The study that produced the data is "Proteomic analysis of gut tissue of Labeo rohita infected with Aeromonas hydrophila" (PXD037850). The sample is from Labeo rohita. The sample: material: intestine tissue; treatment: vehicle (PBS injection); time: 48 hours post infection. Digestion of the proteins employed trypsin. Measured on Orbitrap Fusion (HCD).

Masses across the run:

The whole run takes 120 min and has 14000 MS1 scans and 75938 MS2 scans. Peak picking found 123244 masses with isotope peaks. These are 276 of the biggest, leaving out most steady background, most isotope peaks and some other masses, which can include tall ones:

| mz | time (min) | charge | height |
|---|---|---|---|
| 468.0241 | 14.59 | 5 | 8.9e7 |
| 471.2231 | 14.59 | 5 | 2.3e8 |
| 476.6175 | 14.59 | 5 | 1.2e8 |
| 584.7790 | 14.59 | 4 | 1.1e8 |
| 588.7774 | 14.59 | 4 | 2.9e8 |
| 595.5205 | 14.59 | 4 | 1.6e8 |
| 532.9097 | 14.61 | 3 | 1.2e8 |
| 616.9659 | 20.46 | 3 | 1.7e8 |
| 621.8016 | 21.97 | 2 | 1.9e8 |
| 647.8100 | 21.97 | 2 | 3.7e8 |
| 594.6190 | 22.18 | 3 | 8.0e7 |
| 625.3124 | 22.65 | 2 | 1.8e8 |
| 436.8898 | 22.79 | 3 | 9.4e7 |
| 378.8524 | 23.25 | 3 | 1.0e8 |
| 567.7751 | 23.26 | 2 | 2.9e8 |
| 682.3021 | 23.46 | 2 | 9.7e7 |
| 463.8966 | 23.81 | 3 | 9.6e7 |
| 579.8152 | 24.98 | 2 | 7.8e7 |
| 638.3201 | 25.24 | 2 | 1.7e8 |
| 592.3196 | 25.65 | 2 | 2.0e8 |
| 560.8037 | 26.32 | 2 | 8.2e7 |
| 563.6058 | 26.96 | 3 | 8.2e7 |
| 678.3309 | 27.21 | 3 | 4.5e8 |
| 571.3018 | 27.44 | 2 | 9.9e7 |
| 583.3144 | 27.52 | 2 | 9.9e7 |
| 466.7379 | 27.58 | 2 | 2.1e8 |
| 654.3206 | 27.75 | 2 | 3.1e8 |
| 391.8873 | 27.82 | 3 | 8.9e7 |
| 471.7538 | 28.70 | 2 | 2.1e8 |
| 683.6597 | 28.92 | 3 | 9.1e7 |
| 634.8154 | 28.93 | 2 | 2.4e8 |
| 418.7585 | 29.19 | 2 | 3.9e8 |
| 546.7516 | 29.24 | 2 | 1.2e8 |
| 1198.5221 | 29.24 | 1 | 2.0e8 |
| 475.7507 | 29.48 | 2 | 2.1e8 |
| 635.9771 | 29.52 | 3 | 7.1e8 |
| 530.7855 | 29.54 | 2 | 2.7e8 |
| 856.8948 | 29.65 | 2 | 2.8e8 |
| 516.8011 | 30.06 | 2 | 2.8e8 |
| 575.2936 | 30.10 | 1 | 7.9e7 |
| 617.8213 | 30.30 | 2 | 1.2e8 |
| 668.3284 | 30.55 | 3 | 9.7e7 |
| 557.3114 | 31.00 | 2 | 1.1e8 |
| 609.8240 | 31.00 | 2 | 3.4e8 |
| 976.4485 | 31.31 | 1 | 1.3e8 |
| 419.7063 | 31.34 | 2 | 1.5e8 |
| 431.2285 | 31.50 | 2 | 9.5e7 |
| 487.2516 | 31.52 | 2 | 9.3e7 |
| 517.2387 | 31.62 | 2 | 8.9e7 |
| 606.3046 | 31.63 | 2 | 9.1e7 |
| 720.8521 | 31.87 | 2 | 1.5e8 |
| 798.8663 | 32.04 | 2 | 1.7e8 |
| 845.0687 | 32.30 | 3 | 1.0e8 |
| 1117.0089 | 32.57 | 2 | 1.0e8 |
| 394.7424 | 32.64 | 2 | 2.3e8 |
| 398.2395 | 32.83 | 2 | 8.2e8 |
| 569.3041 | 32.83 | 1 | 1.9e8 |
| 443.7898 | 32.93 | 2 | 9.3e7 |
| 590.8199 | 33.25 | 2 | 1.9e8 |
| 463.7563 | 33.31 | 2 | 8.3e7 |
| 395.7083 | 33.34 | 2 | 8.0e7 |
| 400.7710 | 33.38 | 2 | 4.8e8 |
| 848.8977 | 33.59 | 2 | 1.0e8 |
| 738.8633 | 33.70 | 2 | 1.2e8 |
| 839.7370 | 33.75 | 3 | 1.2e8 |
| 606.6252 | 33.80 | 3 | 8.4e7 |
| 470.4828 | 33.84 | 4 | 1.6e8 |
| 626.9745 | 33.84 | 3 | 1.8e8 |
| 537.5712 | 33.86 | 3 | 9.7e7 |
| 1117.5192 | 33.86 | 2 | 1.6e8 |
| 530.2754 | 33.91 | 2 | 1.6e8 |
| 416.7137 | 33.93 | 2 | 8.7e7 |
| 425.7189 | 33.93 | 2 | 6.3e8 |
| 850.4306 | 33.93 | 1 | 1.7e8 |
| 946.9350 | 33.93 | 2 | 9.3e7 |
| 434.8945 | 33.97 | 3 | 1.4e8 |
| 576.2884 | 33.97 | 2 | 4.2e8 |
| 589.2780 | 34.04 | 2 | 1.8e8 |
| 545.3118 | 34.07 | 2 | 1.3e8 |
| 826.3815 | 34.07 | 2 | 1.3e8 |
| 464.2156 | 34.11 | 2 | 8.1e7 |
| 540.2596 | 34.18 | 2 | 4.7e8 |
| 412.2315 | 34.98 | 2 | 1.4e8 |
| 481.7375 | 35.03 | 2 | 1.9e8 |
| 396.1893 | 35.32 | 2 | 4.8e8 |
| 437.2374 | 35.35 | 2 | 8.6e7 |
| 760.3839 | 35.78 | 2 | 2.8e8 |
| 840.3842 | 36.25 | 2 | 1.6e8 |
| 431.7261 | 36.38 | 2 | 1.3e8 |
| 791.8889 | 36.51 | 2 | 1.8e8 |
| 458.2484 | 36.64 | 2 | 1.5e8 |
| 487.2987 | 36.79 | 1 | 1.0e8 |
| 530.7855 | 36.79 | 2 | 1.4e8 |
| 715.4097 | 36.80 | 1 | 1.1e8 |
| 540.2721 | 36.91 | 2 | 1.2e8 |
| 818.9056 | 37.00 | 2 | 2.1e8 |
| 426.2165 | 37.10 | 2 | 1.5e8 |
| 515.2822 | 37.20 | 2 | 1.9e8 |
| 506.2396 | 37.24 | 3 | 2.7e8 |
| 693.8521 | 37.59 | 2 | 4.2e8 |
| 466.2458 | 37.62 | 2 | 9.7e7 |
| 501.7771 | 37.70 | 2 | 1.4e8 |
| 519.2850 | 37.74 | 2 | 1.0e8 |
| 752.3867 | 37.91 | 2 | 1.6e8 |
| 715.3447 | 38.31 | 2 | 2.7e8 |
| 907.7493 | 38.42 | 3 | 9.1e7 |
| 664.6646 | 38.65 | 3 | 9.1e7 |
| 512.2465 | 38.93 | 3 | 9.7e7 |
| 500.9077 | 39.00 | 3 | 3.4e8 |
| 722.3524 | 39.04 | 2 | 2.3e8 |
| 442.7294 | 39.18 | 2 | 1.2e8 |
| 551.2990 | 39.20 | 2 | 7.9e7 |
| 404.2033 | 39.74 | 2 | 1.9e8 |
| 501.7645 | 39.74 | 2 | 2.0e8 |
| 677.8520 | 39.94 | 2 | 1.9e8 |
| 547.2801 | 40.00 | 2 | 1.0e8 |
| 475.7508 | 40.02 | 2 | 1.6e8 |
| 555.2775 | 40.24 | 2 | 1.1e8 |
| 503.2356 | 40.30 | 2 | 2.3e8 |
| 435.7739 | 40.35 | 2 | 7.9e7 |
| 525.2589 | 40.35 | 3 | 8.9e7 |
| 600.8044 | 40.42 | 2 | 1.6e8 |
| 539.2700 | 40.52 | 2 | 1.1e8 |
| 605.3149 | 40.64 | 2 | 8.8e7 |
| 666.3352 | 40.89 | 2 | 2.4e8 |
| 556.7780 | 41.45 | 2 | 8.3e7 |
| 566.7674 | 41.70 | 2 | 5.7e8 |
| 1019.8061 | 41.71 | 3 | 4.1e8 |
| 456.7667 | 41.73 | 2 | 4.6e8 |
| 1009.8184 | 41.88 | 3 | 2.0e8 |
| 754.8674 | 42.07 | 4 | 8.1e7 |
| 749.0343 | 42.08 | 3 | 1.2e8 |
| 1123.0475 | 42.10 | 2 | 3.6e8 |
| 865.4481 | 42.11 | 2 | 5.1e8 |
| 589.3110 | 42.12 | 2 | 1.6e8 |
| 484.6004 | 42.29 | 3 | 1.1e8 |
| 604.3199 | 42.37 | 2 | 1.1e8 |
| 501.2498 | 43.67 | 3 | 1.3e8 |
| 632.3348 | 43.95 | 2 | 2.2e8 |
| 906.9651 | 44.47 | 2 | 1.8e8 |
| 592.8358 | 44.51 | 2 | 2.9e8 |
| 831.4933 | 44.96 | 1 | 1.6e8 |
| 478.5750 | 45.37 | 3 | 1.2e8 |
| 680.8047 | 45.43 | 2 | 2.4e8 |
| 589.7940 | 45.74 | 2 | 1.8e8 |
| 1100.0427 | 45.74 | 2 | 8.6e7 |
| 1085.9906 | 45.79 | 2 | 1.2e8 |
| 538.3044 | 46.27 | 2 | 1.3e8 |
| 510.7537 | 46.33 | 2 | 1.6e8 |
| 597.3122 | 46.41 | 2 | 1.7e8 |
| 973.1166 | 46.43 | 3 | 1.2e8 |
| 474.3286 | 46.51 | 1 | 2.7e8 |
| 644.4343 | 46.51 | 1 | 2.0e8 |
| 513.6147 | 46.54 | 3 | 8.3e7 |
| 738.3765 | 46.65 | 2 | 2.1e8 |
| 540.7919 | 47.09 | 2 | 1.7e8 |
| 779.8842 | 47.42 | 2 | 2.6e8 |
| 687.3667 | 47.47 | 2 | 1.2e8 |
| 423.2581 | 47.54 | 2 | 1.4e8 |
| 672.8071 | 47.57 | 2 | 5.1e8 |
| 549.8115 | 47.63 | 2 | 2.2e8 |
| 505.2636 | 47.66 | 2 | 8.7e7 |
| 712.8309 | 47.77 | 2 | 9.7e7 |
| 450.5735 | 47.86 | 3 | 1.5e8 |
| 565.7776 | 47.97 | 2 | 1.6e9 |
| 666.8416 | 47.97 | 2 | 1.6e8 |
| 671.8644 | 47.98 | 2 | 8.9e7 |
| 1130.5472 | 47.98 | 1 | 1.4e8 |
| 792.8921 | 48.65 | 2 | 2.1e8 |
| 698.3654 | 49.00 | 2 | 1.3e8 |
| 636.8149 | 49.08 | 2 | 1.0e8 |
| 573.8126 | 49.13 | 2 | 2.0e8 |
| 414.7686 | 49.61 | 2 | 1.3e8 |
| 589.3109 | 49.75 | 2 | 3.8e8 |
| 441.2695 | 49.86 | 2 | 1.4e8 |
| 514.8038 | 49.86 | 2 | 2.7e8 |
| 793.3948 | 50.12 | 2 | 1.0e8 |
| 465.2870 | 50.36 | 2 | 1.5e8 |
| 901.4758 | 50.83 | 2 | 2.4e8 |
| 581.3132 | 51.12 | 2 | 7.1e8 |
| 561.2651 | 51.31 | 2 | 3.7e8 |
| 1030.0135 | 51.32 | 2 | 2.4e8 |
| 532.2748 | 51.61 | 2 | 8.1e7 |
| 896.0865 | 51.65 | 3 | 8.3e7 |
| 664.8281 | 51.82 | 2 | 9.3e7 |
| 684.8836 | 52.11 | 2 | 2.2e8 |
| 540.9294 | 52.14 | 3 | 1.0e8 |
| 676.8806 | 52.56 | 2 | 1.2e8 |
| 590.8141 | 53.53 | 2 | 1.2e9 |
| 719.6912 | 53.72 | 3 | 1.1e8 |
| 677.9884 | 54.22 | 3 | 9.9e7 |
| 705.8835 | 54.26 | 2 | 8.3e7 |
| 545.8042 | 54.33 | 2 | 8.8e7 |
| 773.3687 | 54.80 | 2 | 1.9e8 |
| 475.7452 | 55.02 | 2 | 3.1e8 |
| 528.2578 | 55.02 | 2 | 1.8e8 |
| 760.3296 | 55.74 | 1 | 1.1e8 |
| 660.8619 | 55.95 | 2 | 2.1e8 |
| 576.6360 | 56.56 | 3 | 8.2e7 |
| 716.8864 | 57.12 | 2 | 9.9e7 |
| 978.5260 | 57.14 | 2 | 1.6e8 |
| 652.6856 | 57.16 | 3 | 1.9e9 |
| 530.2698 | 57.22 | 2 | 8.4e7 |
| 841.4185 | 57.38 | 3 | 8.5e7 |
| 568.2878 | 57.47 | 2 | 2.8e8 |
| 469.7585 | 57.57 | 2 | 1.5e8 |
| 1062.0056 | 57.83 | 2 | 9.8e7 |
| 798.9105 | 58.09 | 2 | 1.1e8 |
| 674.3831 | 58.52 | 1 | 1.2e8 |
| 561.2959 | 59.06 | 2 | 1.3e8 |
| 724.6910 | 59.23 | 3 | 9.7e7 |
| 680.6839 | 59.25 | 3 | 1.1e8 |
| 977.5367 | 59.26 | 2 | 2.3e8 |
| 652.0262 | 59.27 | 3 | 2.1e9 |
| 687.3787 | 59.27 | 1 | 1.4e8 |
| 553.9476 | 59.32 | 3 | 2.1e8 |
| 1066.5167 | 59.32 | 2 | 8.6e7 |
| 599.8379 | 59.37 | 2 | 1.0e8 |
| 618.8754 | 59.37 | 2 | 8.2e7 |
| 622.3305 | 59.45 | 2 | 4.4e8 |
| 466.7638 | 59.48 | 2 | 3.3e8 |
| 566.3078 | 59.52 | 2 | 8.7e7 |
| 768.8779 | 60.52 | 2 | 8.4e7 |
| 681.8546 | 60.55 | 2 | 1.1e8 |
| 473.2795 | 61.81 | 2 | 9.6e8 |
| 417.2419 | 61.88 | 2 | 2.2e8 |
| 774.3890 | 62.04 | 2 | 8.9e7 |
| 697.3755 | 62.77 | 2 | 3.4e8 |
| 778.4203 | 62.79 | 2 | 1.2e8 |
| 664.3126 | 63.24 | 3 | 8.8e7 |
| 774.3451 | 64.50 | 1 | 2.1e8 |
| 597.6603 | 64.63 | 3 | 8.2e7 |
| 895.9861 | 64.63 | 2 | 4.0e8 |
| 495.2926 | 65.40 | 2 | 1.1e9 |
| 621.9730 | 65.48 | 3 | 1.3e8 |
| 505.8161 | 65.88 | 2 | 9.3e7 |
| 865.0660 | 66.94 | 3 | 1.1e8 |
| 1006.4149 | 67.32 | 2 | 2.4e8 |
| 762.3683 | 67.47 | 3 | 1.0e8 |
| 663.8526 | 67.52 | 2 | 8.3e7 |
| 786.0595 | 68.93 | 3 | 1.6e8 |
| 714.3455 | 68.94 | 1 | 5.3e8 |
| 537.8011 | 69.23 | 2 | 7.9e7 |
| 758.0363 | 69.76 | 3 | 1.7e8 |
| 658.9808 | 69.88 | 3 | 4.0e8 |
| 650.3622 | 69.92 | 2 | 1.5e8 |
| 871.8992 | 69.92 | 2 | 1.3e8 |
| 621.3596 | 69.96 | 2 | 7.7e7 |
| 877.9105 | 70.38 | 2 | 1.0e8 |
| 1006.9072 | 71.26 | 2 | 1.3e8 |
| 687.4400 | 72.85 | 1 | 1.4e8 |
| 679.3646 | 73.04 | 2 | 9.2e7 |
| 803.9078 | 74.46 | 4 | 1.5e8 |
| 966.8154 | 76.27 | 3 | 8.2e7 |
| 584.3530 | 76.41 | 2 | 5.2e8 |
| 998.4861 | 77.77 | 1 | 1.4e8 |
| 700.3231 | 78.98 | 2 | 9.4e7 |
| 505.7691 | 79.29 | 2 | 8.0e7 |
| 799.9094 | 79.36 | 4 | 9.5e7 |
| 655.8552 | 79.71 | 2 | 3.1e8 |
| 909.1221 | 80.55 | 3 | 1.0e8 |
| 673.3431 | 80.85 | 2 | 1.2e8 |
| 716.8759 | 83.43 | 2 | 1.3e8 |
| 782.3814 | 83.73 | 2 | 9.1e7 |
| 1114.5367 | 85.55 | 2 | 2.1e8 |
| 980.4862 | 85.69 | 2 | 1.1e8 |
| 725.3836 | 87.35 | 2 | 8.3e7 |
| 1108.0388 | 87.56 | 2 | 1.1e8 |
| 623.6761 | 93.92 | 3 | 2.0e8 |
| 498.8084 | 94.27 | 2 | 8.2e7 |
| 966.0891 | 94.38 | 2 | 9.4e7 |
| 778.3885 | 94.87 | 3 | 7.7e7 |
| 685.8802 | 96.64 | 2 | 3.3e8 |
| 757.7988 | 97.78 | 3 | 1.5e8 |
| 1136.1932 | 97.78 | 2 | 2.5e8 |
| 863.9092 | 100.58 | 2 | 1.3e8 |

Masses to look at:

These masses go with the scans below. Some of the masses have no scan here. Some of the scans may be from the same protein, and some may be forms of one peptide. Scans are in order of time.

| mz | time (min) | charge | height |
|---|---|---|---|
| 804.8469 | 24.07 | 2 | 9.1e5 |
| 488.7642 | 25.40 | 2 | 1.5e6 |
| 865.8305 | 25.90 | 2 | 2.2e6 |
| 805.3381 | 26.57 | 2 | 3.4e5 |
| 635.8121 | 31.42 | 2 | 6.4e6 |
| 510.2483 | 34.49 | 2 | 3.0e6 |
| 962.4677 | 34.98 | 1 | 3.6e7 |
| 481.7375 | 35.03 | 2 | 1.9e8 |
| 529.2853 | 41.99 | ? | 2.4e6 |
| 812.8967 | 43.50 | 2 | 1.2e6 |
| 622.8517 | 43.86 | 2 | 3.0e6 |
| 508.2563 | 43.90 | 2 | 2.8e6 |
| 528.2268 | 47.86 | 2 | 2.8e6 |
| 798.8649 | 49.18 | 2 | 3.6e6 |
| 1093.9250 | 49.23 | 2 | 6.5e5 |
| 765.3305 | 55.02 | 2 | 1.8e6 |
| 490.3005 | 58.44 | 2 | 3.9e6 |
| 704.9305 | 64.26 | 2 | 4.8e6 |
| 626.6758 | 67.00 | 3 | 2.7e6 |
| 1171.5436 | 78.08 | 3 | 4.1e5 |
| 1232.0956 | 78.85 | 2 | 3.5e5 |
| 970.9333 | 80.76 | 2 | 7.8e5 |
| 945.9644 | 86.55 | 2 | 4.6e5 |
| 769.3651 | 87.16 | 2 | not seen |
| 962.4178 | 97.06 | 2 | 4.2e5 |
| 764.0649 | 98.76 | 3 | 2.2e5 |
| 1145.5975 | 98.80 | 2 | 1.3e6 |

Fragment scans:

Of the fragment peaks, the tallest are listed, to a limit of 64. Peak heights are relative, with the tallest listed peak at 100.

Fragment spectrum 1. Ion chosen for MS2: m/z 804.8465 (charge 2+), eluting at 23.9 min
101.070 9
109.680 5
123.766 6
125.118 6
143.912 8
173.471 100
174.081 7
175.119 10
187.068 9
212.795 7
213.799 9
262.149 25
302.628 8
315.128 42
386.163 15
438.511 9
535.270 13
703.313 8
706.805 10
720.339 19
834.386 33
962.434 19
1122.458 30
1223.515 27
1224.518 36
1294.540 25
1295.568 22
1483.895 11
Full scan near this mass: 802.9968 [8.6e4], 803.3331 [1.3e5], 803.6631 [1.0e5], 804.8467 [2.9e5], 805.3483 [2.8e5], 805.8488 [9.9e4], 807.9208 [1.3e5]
Fragment matches:
  175.119 y(1)
  262.149 y(2)
  535.270 y(4)
  720.339 y(6)
  834.386 y(7)
  962.434 y(8)
  1122.458 y(9)
  1223.515 y(10)
  1294.540 y(11)
  187.068 b(2)
  315.128 b(3)
  386.163 b(4)
  703.313 y(6)-NH3
  101.070 imm. Q
  1224.518 y(10) iso1
Plausible peptides:
  ADQATC(cam)QNGQC(cam)ISR (99%)

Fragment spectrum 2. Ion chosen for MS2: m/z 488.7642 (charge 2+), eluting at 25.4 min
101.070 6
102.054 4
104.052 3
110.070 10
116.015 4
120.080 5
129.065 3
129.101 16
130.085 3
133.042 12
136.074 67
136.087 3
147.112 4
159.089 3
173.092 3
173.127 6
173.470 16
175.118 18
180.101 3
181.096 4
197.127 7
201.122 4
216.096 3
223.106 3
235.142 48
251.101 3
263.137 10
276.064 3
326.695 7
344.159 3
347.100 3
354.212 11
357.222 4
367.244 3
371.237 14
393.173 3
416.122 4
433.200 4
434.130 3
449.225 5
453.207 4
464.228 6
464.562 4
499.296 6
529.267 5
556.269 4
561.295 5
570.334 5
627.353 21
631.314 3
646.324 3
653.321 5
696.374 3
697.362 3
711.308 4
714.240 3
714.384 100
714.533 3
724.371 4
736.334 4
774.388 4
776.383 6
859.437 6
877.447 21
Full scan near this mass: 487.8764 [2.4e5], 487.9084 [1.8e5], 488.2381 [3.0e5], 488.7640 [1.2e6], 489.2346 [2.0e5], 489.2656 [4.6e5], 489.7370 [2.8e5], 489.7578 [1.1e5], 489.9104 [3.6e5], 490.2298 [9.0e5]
Fragment matches:
  175.118 y(1)
  371.237 y(3)
  499.296 y(4)
  570.334 y(5)
  627.353 y(6)
  714.384 y(7)
  877.447 y(8)
  263.137 b(2)
  354.212 y(3)-NH3
  696.374 y(7)-H2O
  697.362 y(7)-NH3
  859.437 y(8)-H2O
  235.142 a(2)
  129.065 GA internal
  197.127 PV internal
  216.096 SGA internal
  223.106 YS-CO internal
  251.101 YS internal
  101.070 imm. Q
  136.074 imm. Y
Plausible peptides:
  VYSGAQPVR (99%)

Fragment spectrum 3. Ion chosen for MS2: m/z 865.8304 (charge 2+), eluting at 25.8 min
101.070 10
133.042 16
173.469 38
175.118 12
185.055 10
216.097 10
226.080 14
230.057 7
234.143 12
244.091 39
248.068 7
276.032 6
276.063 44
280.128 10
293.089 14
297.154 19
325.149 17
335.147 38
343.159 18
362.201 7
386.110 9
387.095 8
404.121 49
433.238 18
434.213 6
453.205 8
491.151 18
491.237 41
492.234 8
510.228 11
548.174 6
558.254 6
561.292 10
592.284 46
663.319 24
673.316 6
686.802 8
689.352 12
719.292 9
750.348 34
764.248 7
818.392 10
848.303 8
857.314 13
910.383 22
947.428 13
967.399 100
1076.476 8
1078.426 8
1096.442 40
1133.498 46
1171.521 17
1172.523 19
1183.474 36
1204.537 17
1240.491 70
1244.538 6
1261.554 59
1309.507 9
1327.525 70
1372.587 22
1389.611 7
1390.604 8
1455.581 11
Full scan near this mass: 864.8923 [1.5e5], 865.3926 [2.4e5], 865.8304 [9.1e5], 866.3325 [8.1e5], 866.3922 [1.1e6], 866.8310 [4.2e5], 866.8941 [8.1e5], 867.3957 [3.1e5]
Fragment matches:
  175.118 y(1)
  335.147 y(2)
  434.213 y(3)
  491.237 y(4)
  592.284 y(5)
  663.319 y(6)
  750.348 y(7)
  910.383 y(8)
  967.399 y(9)
  1096.442 y(10)
  1183.474 y(11)
  1240.491 y(12)
  1327.525 y(13)
  1455.581 y(14)
  276.063 b(2)
  404.121 b(3)
  491.151 b(4)
  548.174 b(5)
  764.248 b(7)
  1078.426 y(10)-H2O
  1309.507 y(13)-H2O
  719.292 y(14)-H2O++
  386.110 b(3)-H2O
  387.095 b(3)-NH3
  133.042 a(1)
  248.068 a(2)
  857.314 precursor-NH3++
  216.097 QS internal
  244.091 DQ internal
  101.070 imm. Q
Plausible peptides:
  C(cam)DQSGSEGC(cam)SATGVC(cam)R (99%)

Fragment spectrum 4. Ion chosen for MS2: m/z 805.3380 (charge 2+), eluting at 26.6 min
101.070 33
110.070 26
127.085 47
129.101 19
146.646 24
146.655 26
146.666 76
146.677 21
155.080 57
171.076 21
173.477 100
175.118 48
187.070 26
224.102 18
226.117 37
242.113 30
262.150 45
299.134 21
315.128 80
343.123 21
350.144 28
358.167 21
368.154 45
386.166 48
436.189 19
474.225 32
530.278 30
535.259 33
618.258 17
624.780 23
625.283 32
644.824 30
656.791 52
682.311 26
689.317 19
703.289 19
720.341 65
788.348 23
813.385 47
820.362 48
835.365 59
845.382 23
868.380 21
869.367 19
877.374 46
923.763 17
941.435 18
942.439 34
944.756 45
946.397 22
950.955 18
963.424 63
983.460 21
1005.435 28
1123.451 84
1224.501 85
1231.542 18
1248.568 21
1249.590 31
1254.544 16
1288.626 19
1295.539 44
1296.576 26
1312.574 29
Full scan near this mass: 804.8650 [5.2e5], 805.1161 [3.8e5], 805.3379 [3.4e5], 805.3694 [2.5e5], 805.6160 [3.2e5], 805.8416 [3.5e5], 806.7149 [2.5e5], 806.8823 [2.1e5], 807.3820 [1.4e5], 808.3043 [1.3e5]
Relative to scan 1, the neutral mass is about 0.98 Da heavier. Recurring here: that scan's b(2), b(3), b(4), y(1), y(2), y(4) and y(6). Shifted by that mass: that scan's y(7) to 835.365, y(8) to 963.424, y(9) to 1123.451, y(10) to 1224.501, y(11) to 1295.539.
Fragment matches:
  175.118 y(1)
  262.150 y(2)
  535.259 y(4)
  720.341 y(6)
  835.365 y(7)
  963.424 y(8)
  1123.451 y(9)
  1224.501 y(10)
  1295.539 y(11)
  187.070 b(2)
  315.128 b(3)
  386.166 b(4)
  946.397 y(8)-NH3
  703.289 y(12)-H2O++
  368.154 b(4)-H2O
  358.167 a(4)
  101.070 imm. Q
Plausible peptides:
  ADQATC(cam)QN(deam)GQC(cam)ISR (99%)

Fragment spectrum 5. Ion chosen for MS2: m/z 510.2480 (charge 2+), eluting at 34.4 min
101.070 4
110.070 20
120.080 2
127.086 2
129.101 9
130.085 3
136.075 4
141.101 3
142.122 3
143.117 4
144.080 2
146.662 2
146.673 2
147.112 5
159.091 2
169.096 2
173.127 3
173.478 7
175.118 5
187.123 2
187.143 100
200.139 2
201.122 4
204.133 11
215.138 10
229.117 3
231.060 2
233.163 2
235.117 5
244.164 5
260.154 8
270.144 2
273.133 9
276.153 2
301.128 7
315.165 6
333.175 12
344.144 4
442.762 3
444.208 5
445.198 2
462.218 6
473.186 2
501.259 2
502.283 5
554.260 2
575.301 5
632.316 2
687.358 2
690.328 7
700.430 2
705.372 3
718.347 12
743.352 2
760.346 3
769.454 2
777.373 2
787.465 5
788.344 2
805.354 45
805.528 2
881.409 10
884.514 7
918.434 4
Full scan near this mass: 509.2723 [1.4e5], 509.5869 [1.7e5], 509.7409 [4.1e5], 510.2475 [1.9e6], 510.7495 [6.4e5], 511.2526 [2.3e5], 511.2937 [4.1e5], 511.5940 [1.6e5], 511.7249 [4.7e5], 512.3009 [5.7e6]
Fragment matches:
  147.112 y(1)
  333.175 y(2)
  575.301 y(4)
  690.328 y(5)
  805.354 y(6)
  918.434 y(7)
  215.138 b(2)
  129.101 y(1)-H2O
  130.085 y(1)-NH3
  315.165 y(2)-H2O
  187.143 a(2)
  201.122 ID-CO internal
  229.117 ID internal
  231.060 DD internal
  344.144 IDD internal
  473.186 IDDE internal
Plausible peptides:
  TIDDELE(cam)K (70%)

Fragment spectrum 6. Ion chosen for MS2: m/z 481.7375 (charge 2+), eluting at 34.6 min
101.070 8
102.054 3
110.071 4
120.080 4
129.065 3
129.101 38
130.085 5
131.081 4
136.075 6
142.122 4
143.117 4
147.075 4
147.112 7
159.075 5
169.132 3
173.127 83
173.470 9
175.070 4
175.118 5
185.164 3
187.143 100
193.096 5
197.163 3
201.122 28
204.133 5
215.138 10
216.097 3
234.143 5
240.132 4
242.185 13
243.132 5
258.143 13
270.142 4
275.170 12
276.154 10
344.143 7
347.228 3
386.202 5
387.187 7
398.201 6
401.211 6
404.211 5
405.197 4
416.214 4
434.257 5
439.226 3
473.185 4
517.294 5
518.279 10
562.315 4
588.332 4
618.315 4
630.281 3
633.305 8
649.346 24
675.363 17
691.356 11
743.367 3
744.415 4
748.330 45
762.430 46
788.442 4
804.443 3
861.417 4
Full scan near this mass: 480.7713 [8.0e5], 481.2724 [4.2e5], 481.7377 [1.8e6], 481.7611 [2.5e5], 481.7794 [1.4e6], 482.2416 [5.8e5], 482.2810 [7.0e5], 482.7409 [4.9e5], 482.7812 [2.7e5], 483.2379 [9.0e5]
Fragment matches:
  147.112 y(1)
  276.154 y(2)
  518.279 y(4)
  633.305 y(5)
  748.330 y(6)
  861.417 y(7)
  215.138 b(2)
  129.101 y(1)-H2O
  130.085 y(1)-NH3
  258.143 y(2)-H2O
  187.143 a(2)
  344.143 IDD internal
  473.185 IDDE internal
  102.054 imm. E
Plausible peptides:
  TIDDELEK (75%)
  TVEDIEEK (25%)
The fragments do not clearly separate these candidates.

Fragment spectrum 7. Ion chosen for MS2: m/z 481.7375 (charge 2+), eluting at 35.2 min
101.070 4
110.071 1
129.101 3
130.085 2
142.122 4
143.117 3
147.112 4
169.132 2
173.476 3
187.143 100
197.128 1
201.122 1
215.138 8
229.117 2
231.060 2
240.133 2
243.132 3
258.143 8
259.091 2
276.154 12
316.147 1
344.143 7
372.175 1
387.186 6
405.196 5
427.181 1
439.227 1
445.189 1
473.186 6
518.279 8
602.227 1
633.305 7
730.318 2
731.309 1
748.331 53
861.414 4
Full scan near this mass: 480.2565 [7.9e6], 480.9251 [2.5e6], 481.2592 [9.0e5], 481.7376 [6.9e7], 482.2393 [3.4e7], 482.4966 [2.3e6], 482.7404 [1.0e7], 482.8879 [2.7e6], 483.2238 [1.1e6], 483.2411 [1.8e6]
Fragment matches:
  147.112 y(1)
  276.154 y(2)
  518.279 y(4)
  633.305 y(5)
  748.331 y(6)
  861.414 y(7)
  215.138 b(2)
  445.189 b(4)
  129.101 y(1)-H2O
  130.085 y(1)-NH3
  258.143 y(2)-H2O
  730.318 y(6)-H2O
  731.309 y(6)-NH3
  197.128 b(2)-H2O
  427.181 b(4)-H2O
  187.143 a(2)
  201.122 ID-CO internal
  229.117 ID internal
  231.060 DD internal
  243.132 EL internal
  344.143 IDD internal
  372.175 ELE internal
  473.186 IDDE internal
Plausible peptides:
  TIDDELEK (85%)
  TIDDLEEK (15%)
Two adjacent residues could be the other way round.

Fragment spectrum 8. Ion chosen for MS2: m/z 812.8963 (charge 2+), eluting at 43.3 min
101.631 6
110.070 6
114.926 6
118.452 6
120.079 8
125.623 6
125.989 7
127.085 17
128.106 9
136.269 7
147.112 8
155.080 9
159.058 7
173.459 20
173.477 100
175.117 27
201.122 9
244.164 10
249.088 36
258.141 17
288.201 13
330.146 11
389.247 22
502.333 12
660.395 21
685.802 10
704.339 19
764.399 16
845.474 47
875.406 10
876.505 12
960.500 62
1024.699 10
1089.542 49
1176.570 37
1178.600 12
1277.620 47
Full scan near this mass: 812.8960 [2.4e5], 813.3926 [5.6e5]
Fragment matches:
  175.117 y(1)
  288.201 y(2)
  389.247 y(3)
  502.333 y(4)
  660.395 y(6)
  845.474 y(8)
  960.500 y(9)
  1089.542 y(10)
  1176.570 y(11)
  1277.620 y(12)
  201.122 b(2)
  330.146 b(3)-H2O
  249.088 TM(ox) internal
Plausible peptides:
  VTM(ox)TSEN(deam)GQGTLTIR (99%)

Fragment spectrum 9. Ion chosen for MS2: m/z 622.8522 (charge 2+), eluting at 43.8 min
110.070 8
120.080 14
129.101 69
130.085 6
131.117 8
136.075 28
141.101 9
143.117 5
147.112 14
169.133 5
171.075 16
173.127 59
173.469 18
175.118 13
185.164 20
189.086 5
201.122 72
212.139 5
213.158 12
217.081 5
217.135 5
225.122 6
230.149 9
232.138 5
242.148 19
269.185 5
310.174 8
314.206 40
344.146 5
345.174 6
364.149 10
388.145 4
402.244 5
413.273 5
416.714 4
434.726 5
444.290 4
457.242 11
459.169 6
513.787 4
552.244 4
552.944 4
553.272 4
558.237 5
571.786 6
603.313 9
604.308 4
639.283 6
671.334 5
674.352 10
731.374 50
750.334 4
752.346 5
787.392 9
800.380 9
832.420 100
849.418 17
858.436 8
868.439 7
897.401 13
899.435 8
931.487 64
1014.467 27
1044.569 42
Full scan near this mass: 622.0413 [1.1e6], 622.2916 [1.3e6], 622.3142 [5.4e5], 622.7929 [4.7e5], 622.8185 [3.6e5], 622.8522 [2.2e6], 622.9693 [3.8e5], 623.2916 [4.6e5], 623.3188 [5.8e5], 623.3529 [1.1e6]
Fragment matches:
  175.118 y(1)
  232.138 y(2)
  402.244 y(4)
  603.313 y(6)
  674.352 y(7)
  731.374 y(8)
  832.420 y(9)
  416.714 y(9)++
  931.487 y(10)
  1044.569 y(11)
  201.122 b(2)
  314.206 b(3)
  413.273 b(4)
  457.242 y(10)-H2O++
  513.787 y(11)-H2O++
  173.127 a(2)
  185.164 VI-CO internal
  213.158 VI internal
Plausible peptides:
  TVIVTGANSGIGR (99%)

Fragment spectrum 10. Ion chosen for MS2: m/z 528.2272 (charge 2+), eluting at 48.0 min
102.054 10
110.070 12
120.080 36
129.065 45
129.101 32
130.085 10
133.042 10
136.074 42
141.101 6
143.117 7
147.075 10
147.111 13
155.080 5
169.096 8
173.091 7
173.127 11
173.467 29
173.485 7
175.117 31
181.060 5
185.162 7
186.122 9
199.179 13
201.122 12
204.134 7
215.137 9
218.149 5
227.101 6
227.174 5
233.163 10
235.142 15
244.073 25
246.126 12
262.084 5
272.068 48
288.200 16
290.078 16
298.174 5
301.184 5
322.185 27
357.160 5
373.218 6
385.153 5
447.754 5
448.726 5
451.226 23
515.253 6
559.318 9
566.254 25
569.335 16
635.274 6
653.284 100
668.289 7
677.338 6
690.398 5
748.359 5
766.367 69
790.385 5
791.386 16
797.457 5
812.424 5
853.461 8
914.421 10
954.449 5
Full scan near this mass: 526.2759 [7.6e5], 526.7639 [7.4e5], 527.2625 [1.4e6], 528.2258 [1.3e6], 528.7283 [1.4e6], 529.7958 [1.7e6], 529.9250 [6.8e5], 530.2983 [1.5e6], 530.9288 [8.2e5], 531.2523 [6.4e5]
Fragment matches:
  175.117 y(1)
  322.185 y(2)
  451.226 y(3)
  566.254 y(4)
  653.284 y(5)
  766.367 y(6)
  290.078 b(2)
  635.274 y(5)-H2O
  748.359 y(6)-H2O
  272.068 b(2)-H2O
  385.153 b(3)-H2O
  102.054 a(1)
  262.084 a(2)
  173.127 LS-CO internal
  201.122 LS internal
  120.080 imm. F
  133.042 imm. C(cam)
Plausible peptides:
  EC(cam)LSDEFR (99%)

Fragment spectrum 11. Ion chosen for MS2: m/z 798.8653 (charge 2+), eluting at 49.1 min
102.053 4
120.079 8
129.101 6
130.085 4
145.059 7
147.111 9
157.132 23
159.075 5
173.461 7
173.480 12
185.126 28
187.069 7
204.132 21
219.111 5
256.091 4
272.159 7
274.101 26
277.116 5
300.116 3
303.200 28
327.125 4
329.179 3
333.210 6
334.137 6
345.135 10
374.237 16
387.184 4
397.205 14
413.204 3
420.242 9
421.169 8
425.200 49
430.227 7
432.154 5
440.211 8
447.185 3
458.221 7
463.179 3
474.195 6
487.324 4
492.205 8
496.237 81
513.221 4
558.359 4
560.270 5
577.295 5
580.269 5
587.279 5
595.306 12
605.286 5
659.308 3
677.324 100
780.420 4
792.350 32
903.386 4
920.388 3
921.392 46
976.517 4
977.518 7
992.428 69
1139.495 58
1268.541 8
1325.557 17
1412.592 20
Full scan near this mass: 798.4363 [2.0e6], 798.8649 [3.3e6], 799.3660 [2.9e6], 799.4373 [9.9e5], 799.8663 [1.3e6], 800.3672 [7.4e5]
Fragment matches:
  147.111 y(1)
  333.210 y(3)
  420.242 y(4)
  580.269 y(5)
  677.324 y(6)
  792.350 y(7)
  921.392 y(8)
  992.428 y(9)
  1139.495 y(10)
  1268.541 y(11)
  1325.557 y(12)
  1412.592 y(13)
  185.126 b(2)
  272.159 b(3)
  329.179 b(4)
  458.221 b(5)
  605.286 b(6)
  920.388 b(9)
  129.101 y(1)-H2O
  130.085 y(1)-NH3
  659.308 y(6)-H2O
  903.386 y(8)-H2O
  440.211 b(5)-H2O
  587.279 b(6)-H2O
  157.132 a(2)
  430.227 a(5)
  577.295 a(6)
  145.059 SG internal
  159.075 AS internal
  187.069 GE internal
  219.111 FA internal
  256.091 SGE-H2O internal
  274.101 SGE internal
  277.116 EF internal
  334.137 GEF internal
  345.135 ASGE internal
  421.169 SGEF internal
  432.154 PC(cam)SS internal
  463.179 FAED internal
  102.053 imm. E
  120.079 imm. F
Plausible peptides:
  LASGEFAEDPC(cam)SSVK (99%)

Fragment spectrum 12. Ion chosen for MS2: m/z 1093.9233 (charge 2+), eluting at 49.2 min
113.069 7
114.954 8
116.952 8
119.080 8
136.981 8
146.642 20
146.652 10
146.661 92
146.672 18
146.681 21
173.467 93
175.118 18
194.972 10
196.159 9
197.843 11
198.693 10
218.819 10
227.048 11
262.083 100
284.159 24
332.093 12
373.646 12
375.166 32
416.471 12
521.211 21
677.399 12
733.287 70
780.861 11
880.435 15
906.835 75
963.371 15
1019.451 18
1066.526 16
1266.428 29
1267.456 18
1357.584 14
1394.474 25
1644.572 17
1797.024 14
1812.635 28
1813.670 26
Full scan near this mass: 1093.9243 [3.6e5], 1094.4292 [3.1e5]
Fragment matches:
  175.118 y(1)
  521.211 y(4)
  733.287 y(6)
  1266.428 y(10)
  1394.474 y(11)
  1644.572 y(13)
  906.835 y(15)++
  963.371 y(16)++
  262.083 b(2)
  375.166 b(3)
Plausible peptides:
  TC(cam)IPASYQC(cam)DEEPDC(cam)ADR (90%)

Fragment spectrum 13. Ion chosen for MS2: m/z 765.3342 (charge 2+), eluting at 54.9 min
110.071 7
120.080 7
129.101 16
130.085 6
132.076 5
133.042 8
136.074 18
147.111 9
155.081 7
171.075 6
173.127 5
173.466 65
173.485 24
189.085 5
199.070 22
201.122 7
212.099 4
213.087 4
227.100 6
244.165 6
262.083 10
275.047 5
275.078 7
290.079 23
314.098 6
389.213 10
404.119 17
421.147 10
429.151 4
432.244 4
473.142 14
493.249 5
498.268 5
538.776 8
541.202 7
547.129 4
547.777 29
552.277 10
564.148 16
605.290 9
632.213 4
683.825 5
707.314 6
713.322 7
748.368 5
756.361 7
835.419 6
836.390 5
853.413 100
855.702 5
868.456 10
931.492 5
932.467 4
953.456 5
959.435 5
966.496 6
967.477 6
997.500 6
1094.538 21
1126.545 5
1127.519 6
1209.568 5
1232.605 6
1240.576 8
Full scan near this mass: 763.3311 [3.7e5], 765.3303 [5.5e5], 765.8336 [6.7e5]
Fragment matches:
  147.111 y(1)
  389.213 y(4)
  552.277 y(5)
  756.361 y(7)
  853.413 y(8)
  966.496 y(9)
  1126.545 y(10)
  1240.576 y(11)
  290.079 b(2)
  404.119 b(3)
  564.148 b(4)
  129.101 y(1)-H2O
  130.085 y(1)-NH3
  201.122 y(2)-NH3
  836.390 y(8)-NH3
  547.129 b(4)-NH3
  133.042 a(1)
  262.083 a(2)
  155.081 PG internal
  275.078 NC(cam) internal
  120.080 imm. F
  136.074 imm. Y
Plausible peptides:
  C(cam)ENC(cam)LPGFYGNAK (90%)

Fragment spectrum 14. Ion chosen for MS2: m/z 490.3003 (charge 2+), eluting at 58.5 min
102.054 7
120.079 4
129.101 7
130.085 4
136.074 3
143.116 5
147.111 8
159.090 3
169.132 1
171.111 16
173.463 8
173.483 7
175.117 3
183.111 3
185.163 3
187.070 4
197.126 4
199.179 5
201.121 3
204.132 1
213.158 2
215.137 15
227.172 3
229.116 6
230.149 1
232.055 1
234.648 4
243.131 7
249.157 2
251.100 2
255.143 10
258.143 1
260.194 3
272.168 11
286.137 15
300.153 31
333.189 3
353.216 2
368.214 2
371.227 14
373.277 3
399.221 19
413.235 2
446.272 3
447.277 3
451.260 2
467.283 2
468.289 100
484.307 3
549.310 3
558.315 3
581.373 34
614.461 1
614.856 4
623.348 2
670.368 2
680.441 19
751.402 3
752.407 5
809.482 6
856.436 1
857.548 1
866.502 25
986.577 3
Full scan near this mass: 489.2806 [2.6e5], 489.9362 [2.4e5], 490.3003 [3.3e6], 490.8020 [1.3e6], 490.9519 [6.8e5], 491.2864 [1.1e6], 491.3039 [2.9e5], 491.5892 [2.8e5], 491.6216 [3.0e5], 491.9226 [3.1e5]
Fragment matches:
  175.117 y(1)
  272.168 y(2)
  468.289 y(4)
  234.648 y(4)++
  581.373 y(5)
  680.441 y(6)
  809.482 y(7)
  866.502 y(8)
  171.111 b(2)
  300.153 b(3)
  399.221 b(4)
  255.143 y(2)-NH3
  451.260 y(4)-NH3
  143.116 a(2)
  371.227 a(4)
  169.132 PV-CO internal
  185.163 VI-CO internal
  187.070 GE internal
  197.126 PV internal
  201.121 EV-CO internal
  213.158 VI internal
  229.116 EV internal
  286.137 GEV internal
  102.054 imm. E
Plausible peptides:
  LGEVIPVPR (99%)

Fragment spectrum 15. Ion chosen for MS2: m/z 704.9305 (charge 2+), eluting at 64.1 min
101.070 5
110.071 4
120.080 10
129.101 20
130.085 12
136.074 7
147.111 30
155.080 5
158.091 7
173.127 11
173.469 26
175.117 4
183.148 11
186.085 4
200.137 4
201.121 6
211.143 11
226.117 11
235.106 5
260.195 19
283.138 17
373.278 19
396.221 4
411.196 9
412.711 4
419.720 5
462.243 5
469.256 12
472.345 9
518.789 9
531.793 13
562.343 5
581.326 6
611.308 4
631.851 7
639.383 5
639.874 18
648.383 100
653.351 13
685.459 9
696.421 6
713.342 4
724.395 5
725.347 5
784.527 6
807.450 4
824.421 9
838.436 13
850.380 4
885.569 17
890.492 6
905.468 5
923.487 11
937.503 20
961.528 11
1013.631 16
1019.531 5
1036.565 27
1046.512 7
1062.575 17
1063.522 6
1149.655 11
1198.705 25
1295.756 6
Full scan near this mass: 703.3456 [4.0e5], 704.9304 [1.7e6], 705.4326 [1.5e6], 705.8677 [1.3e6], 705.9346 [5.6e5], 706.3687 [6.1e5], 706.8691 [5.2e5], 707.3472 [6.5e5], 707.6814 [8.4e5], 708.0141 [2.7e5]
Fragment matches:
  147.111 y(1)
  260.195 y(2)
  373.278 y(3)
  472.345 y(4)
  685.459 y(6)
  784.527 y(7)
  885.569 y(8)
  1013.631 y(9)
  1198.705 y(11)
  1295.756 y(12)
  648.383 y(12)++
  211.143 b(2)
  396.221 b(4)
  724.395 b(7)
  838.436 b(8)
  937.503 b(9)
  1036.565 b(10)
  1149.655 b(11)
  129.101 y(1)-H2O
  130.085 y(1)-NH3
  562.343 y(10)-H2O++
  639.383 y(12)-H2O++
  639.874 y(12)-NH3++
  183.148 a(2)
  155.080 PG internal
  158.091 GQ-CO internal
  173.127 TV-CO internal
  186.085 GQ internal
  201.121 TV internal
  283.138 PGQ internal
  411.196 PGQQ internal
  611.308 PGQQTV internal
  101.070 imm. Q
Plausible peptides:
  IPGQQTVNVVLIK (99%)

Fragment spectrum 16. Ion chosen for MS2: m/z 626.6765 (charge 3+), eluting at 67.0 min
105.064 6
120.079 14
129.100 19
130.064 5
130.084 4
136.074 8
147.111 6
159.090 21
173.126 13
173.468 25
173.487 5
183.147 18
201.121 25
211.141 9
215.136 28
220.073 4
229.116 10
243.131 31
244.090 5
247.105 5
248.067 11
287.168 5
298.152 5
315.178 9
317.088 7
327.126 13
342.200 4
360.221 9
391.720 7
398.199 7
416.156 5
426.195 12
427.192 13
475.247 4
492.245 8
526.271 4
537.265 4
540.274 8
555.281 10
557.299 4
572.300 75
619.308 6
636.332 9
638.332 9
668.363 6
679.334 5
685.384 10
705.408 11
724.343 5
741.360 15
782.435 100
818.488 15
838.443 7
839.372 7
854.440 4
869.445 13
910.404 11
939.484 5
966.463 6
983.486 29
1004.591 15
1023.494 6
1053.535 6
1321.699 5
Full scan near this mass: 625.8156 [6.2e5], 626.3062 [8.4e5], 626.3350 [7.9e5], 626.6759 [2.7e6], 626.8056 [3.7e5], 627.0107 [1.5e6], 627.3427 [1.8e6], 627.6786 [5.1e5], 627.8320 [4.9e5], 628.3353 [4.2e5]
Fragment matches:
  147.111 y(1)
  360.221 y(3)
  475.247 y(4)
  572.300 y(5)
  685.384 y(6)
  782.435 y(7)
  391.720 y(7)++
  1321.699 y(12)
  243.131 b(2)
  557.299 b(4)
  869.445 b(7)
  983.486 b(8)
  492.245 b(8)++
  129.100 y(1)-H2O
  130.084 y(1)-NH3
  540.274 b(4)-NH3
  966.463 b(8)-NH3
  215.136 a(2)
  183.147 LP-CO internal
  211.141 LP internal
  315.178 WK internal
  327.126 PDN internal
  426.195 PDNV internal
  427.192 PTNN internal
  537.265 PLPDN internal
  636.332 PLPDNV internal
  159.090 imm. W
Plausible peptides:
  LEWKPTNNLPLPDNVK (99%)

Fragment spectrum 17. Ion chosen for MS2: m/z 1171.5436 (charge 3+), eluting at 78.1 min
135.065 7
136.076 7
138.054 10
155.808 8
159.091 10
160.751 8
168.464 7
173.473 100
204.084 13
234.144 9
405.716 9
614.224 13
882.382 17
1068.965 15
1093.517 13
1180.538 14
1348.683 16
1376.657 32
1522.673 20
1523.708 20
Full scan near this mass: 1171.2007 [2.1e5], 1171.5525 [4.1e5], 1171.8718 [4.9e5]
Fragment matches:
  234.144 y(2)
  882.382 y(8)
  1522.673 y(14)
  1093.517 b(9)
  1180.538 b(10)
  1376.657 b(12)
  614.224 PEEEE internal
Plausible peptides:
  FERPTESVFSPVPEEEEPEAETITAMDTESK picked at isotope +1 (60%)

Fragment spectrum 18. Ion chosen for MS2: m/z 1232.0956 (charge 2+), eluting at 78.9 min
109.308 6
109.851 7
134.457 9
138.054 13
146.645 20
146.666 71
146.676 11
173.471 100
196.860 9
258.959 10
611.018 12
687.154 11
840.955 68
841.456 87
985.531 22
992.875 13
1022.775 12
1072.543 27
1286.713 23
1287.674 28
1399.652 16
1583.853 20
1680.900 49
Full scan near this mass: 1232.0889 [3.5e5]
Fragment matches:
  985.531 y(9)
  1072.543 y(10)
  1286.713 y(12)
  1583.853 y(15)
  1680.900 y(16)
  840.955 y(16)++
  841.456 y(16)++ iso1
Plausible peptides:
  SDEYGC(cam)APPTVTISPEESIIAAR (60%)

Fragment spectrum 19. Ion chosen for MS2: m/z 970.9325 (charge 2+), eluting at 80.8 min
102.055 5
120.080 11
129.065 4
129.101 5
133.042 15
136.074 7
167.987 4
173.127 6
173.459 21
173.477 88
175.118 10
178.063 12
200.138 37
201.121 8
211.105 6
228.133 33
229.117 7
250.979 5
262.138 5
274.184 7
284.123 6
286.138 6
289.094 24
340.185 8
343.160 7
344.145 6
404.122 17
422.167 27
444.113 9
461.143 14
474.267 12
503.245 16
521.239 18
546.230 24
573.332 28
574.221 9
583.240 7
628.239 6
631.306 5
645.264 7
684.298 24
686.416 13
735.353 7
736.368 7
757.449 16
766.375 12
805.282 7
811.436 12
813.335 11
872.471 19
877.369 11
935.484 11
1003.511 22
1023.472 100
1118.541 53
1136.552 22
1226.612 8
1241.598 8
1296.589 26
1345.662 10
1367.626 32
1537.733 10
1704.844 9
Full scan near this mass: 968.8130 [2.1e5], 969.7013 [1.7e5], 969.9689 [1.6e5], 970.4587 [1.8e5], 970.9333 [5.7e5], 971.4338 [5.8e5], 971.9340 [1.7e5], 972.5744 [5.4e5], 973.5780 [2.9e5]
Fragment matches:
  262.138 y(2)
  422.167 y(3)
  521.239 y(4)
  684.298 y(5)
  813.335 y(6)
  1023.472 y(8)
  1136.552 y(9)
  1296.589 y(10)
  1367.626 y(11)
  1537.733 y(13)
  289.094 b(2)
  404.122 b(3)
  461.143 b(4)
  574.221 b(5)
  645.264 b(6)
  805.282 b(7)
  129.101 y(1)-H2O
  503.245 y(8)-H2O++
  1118.541 y(9)-H2O
  444.113 b(4)-NH3
  628.239 b(6)-NH3
  133.042 a(1)
  546.230 a(5)
  286.138 DGL internal
  340.185 PLE internal
  102.055 imm. E
  136.074 imm. Y
Plausible peptides:
  C(cam)QDGLAC(cam)IPLEYVC(cam)DK (99%)

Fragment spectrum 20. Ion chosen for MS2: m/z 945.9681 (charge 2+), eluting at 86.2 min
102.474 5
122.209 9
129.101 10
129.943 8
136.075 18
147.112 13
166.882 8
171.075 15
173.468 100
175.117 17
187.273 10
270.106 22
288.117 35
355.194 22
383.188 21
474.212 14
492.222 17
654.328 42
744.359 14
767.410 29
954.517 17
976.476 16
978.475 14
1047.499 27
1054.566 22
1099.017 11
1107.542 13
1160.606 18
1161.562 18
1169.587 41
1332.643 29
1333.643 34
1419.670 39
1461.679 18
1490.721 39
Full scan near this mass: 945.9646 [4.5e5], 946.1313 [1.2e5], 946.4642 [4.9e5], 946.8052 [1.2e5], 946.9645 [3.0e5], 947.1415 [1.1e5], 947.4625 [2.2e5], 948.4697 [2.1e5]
Fragment matches:
  175.117 y(1)
  654.328 y(5)
  767.410 y(6)
  1054.566 y(9)
  1169.587 y(10)
  1332.643 y(11)
  1419.670 y(12)
  1490.721 y(13)
  288.117 b(3)
  270.106 b(3)-H2O
  383.188 b(4)-H2O
  136.075 imm. Y
  1333.643 y(11) iso1
Plausible peptides:
  EGTIASYDTSVIGFQFR (99%)

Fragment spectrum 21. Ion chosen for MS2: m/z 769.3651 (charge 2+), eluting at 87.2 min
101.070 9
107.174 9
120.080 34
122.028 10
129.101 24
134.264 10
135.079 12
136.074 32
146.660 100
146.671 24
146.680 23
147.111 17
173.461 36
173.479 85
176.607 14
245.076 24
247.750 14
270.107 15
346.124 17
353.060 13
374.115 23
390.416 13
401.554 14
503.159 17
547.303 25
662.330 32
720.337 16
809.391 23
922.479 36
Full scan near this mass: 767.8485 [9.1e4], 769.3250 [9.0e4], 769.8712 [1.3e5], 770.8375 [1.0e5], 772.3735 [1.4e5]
Fragment matches:
  147.111 y(1)
  547.303 y(5)
  662.330 y(6)
  809.391 y(7)
  922.479 y(8)
  374.115 b(3)
  503.159 b(4)
  129.101 y(1)-H2O
  346.124 a(3)
  120.080 imm. F
Plausible peptides:
  (ac)-SEDEILFDPTTTK (99%)

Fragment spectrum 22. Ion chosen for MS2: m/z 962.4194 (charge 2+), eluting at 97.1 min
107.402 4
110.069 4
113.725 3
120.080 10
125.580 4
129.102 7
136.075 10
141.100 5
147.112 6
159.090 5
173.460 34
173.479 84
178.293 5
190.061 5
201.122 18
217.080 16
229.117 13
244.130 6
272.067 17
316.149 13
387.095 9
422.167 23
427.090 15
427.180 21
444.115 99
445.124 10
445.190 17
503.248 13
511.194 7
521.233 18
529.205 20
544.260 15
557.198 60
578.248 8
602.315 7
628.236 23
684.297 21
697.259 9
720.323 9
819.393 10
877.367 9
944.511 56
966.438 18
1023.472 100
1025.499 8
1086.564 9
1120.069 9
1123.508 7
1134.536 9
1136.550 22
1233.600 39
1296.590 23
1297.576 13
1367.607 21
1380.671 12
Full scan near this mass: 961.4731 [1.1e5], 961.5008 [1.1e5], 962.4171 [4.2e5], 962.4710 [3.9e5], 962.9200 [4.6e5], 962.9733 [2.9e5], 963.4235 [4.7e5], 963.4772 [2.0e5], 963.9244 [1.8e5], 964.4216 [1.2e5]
Compared with scan 19, the neutral mass is about 17.03 Da lighter. The peaks in common include that scan's y(3), y(4), y(5), y(8), y(9) and y(10). Shifted by that mass: that scan's b(2) to 272.067, b(3) to 387.095, b(4) to 444.115, b(5) to 557.198, b(6) to 628.236.
Fragment matches:
  147.112 y(1)
  422.167 y(3)
  521.233 y(4)
  684.297 y(5)
  1023.472 y(8)
  1136.550 y(9)
  1296.590 y(10)
  272.067 b(2)
  387.095 b(3)
  444.115 b(4)
  557.198 b(5)
  628.236 b(6)
  129.102 y(1)-H2O
  244.130 y(2)-H2O
  427.090 b(4)-NH3
  529.205 a(5)
  503.248 PLEY internal
  602.315 PLEYV internal
  136.075 imm. Y
Plausible peptides:
  C(cam)Q(-nh3)DGLAC(cam)IPLEYVC(cam)DK (75%)

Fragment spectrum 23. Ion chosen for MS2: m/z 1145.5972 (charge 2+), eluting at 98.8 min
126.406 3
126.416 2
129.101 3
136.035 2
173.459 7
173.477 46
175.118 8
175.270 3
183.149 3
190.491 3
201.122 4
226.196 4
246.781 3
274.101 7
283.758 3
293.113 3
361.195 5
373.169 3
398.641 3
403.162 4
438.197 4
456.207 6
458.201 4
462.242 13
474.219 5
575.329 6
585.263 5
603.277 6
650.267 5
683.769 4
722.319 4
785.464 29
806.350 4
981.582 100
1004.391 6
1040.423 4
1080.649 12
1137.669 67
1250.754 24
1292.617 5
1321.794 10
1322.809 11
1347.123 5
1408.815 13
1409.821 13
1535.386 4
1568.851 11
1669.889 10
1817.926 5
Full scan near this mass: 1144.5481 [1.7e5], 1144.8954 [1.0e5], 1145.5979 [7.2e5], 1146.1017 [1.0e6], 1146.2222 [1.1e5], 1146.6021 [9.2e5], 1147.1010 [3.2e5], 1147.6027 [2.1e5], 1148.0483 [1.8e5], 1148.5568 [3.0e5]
Fragment matches:
  175.118 y(1)
  361.195 y(2)
  462.242 y(3)
  575.329 y(4)
  785.464 y(6)
  981.582 y(8)
  1080.649 y(9)
  1137.669 y(10)
  1250.754 y(11)
  1321.794 y(12)
  1408.815 y(13)
  1568.851 y(14)
  1669.889 y(15)
  274.101 b(3)
  373.169 b(4)
  474.219 b(5)
  1040.423 b(10)
  456.207 b(5)-H2O
  603.277 b(6)-H2O
  201.122 TV internal
  1322.809 y(12) iso1
  1409.821 y(13) iso1
Plausible peptides:
  GDTVTFTC(cam)SAIGVPVPIITWR (99%)

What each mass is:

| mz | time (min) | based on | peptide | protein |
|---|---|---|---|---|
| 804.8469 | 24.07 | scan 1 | ADQATC(cam)QNGQC(cam)ISR | Basement membrane-specific heparan sulfate proteoglycan core protein (A0ABQ8LG78) |
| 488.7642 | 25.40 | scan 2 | VYSGAQPVR | Basement membrane-specific heparan sulfate proteoglycan core protein (A0ABQ8LG78) |
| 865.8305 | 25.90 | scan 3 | C(cam)DQSGSEGC(cam)SATGVC(cam)R | Basement membrane-specific heparan sulfate proteoglycan core protein (A0ABQ8LG78) |
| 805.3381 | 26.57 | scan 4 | ADQATC(cam)QN(deam)GQC(cam)ISR | Basement membrane-specific heparan sulfate proteoglycan core protein (A0ABQ8LG78) |
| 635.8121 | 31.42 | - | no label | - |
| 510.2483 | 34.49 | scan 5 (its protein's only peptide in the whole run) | TIDDELE(cam)K (uncertain) | Large neutral amino acids transporter small subunit 3-like protein (A0A498MFM5), if the peptide is right (rests on one peptide) |
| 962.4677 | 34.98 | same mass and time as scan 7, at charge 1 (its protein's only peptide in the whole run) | TIDDELEK | Large neutral amino acids transporter small subunit 3-like protein (A0A498MFM5) (rests on one peptide) |
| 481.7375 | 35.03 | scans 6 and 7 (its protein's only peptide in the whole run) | TIDDELEK | Large neutral amino acids transporter small subunit 3-like protein (A0A498MFM5) (rests on one peptide) |
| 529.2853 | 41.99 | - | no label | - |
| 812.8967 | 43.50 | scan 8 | VTM(ox)TSEN(deam)GQGTLTIR | Basement membrane-specific heparan sulfate proteoglycan core protein (A0ABQ8LG78) |
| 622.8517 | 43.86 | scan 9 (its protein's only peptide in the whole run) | TVIVTGANSGIGR | Retinol dehydrogenase 14 (A0ABQ8LM95) (rests on one peptide) |
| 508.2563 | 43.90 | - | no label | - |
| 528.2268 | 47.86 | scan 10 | EC(cam)LSDEFR | Basement membrane-specific heparan sulfate proteoglycan core protein (A0ABQ8LG78) |
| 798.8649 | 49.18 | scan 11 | LASGEFAEDPC(cam)SSVK | Catenin alpha-1 (A0ABQ8M2X5) |
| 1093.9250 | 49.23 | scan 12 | TC(cam)IPASYQC(cam)DEEPDC(cam)ADR | Basement membrane-specific heparan sulfate proteoglycan core protein (A0ABQ8LG78) |
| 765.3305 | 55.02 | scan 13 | C(cam)ENC(cam)LPGFYGNAK | Basement membrane-specific heparan sulfate proteoglycan core protein (A0ABQ8LG78) |
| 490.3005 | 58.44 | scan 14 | LGEVIPVPR | a variant or close relative of Basement membrane-specific heparan sulfate proteoglycan core protein (A0ABQ8LG78) |
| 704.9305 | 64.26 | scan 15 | IPGQQTVNVVLIK | Basement membrane-specific heparan sulfate proteoglycan core protein (A0ABQ8LG78) |
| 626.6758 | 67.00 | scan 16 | LEWKPTNNLPLPDNVK | Basement membrane-specific heparan sulfate proteoglycan core protein (A0ABQ8LG78) |
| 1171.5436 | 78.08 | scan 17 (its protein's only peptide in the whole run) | FERPTESVFSPVPEEEEPEAETITAMDTESK picked at isotope +1 (uncertain) | Large neutral amino acids transporter small subunit 3-like protein (A0A498MFM5), if the peptide is right (rests on one peptide) |
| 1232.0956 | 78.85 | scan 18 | SDEYGC(cam)APPTVTISPEESIIAAR (uncertain) | Basement membrane-specific heparan sulfate proteoglycan core protein (A0ABQ8LG78), if the peptide is right |
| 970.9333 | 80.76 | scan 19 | C(cam)QDGLAC(cam)IPLEYVC(cam)DK | Basement membrane-specific heparan sulfate proteoglycan core protein (A0ABQ8LG78) |
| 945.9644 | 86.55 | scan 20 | EGTIASYDTSVIGFQFR | Basement membrane-specific heparan sulfate proteoglycan core protein (A0ABQ8LG78) |
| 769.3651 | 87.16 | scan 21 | (ac)-SEDEILFDPTTTK | Eukaryotic translation initiation factor 2 subunit 2 (A0ABQ8MFQ2) |
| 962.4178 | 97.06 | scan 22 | C(cam)Q(-nh3)DGLAC(cam)IPLEYVC(cam)DK (uncertain) | Basement membrane-specific heparan sulfate proteoglycan core protein (A0ABQ8LG78), if the peptide is right |
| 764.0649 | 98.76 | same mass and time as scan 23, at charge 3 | GDTVTFTC(cam)SAIGVPVPIITWR | Basement membrane-specific heparan sulfate proteoglycan core protein (A0ABQ8LG78) |
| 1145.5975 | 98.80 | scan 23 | GDTVTFTC(cam)SAIGVPVPIITWR | Basement membrane-specific heparan sulfate proteoglycan core protein (A0ABQ8LG78) |

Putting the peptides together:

- Scans 1, 2, 3, 4, 8, 10, 12, 13, 14, 15, 16, 19, 20 and 23: 13 peptides of Basement membrane-specific heparan sulfate proteoglycan core protein (H4Q32_015702, A0ABQ8LG78) or of its close relatives. Scans 18 and 22 may belong here too.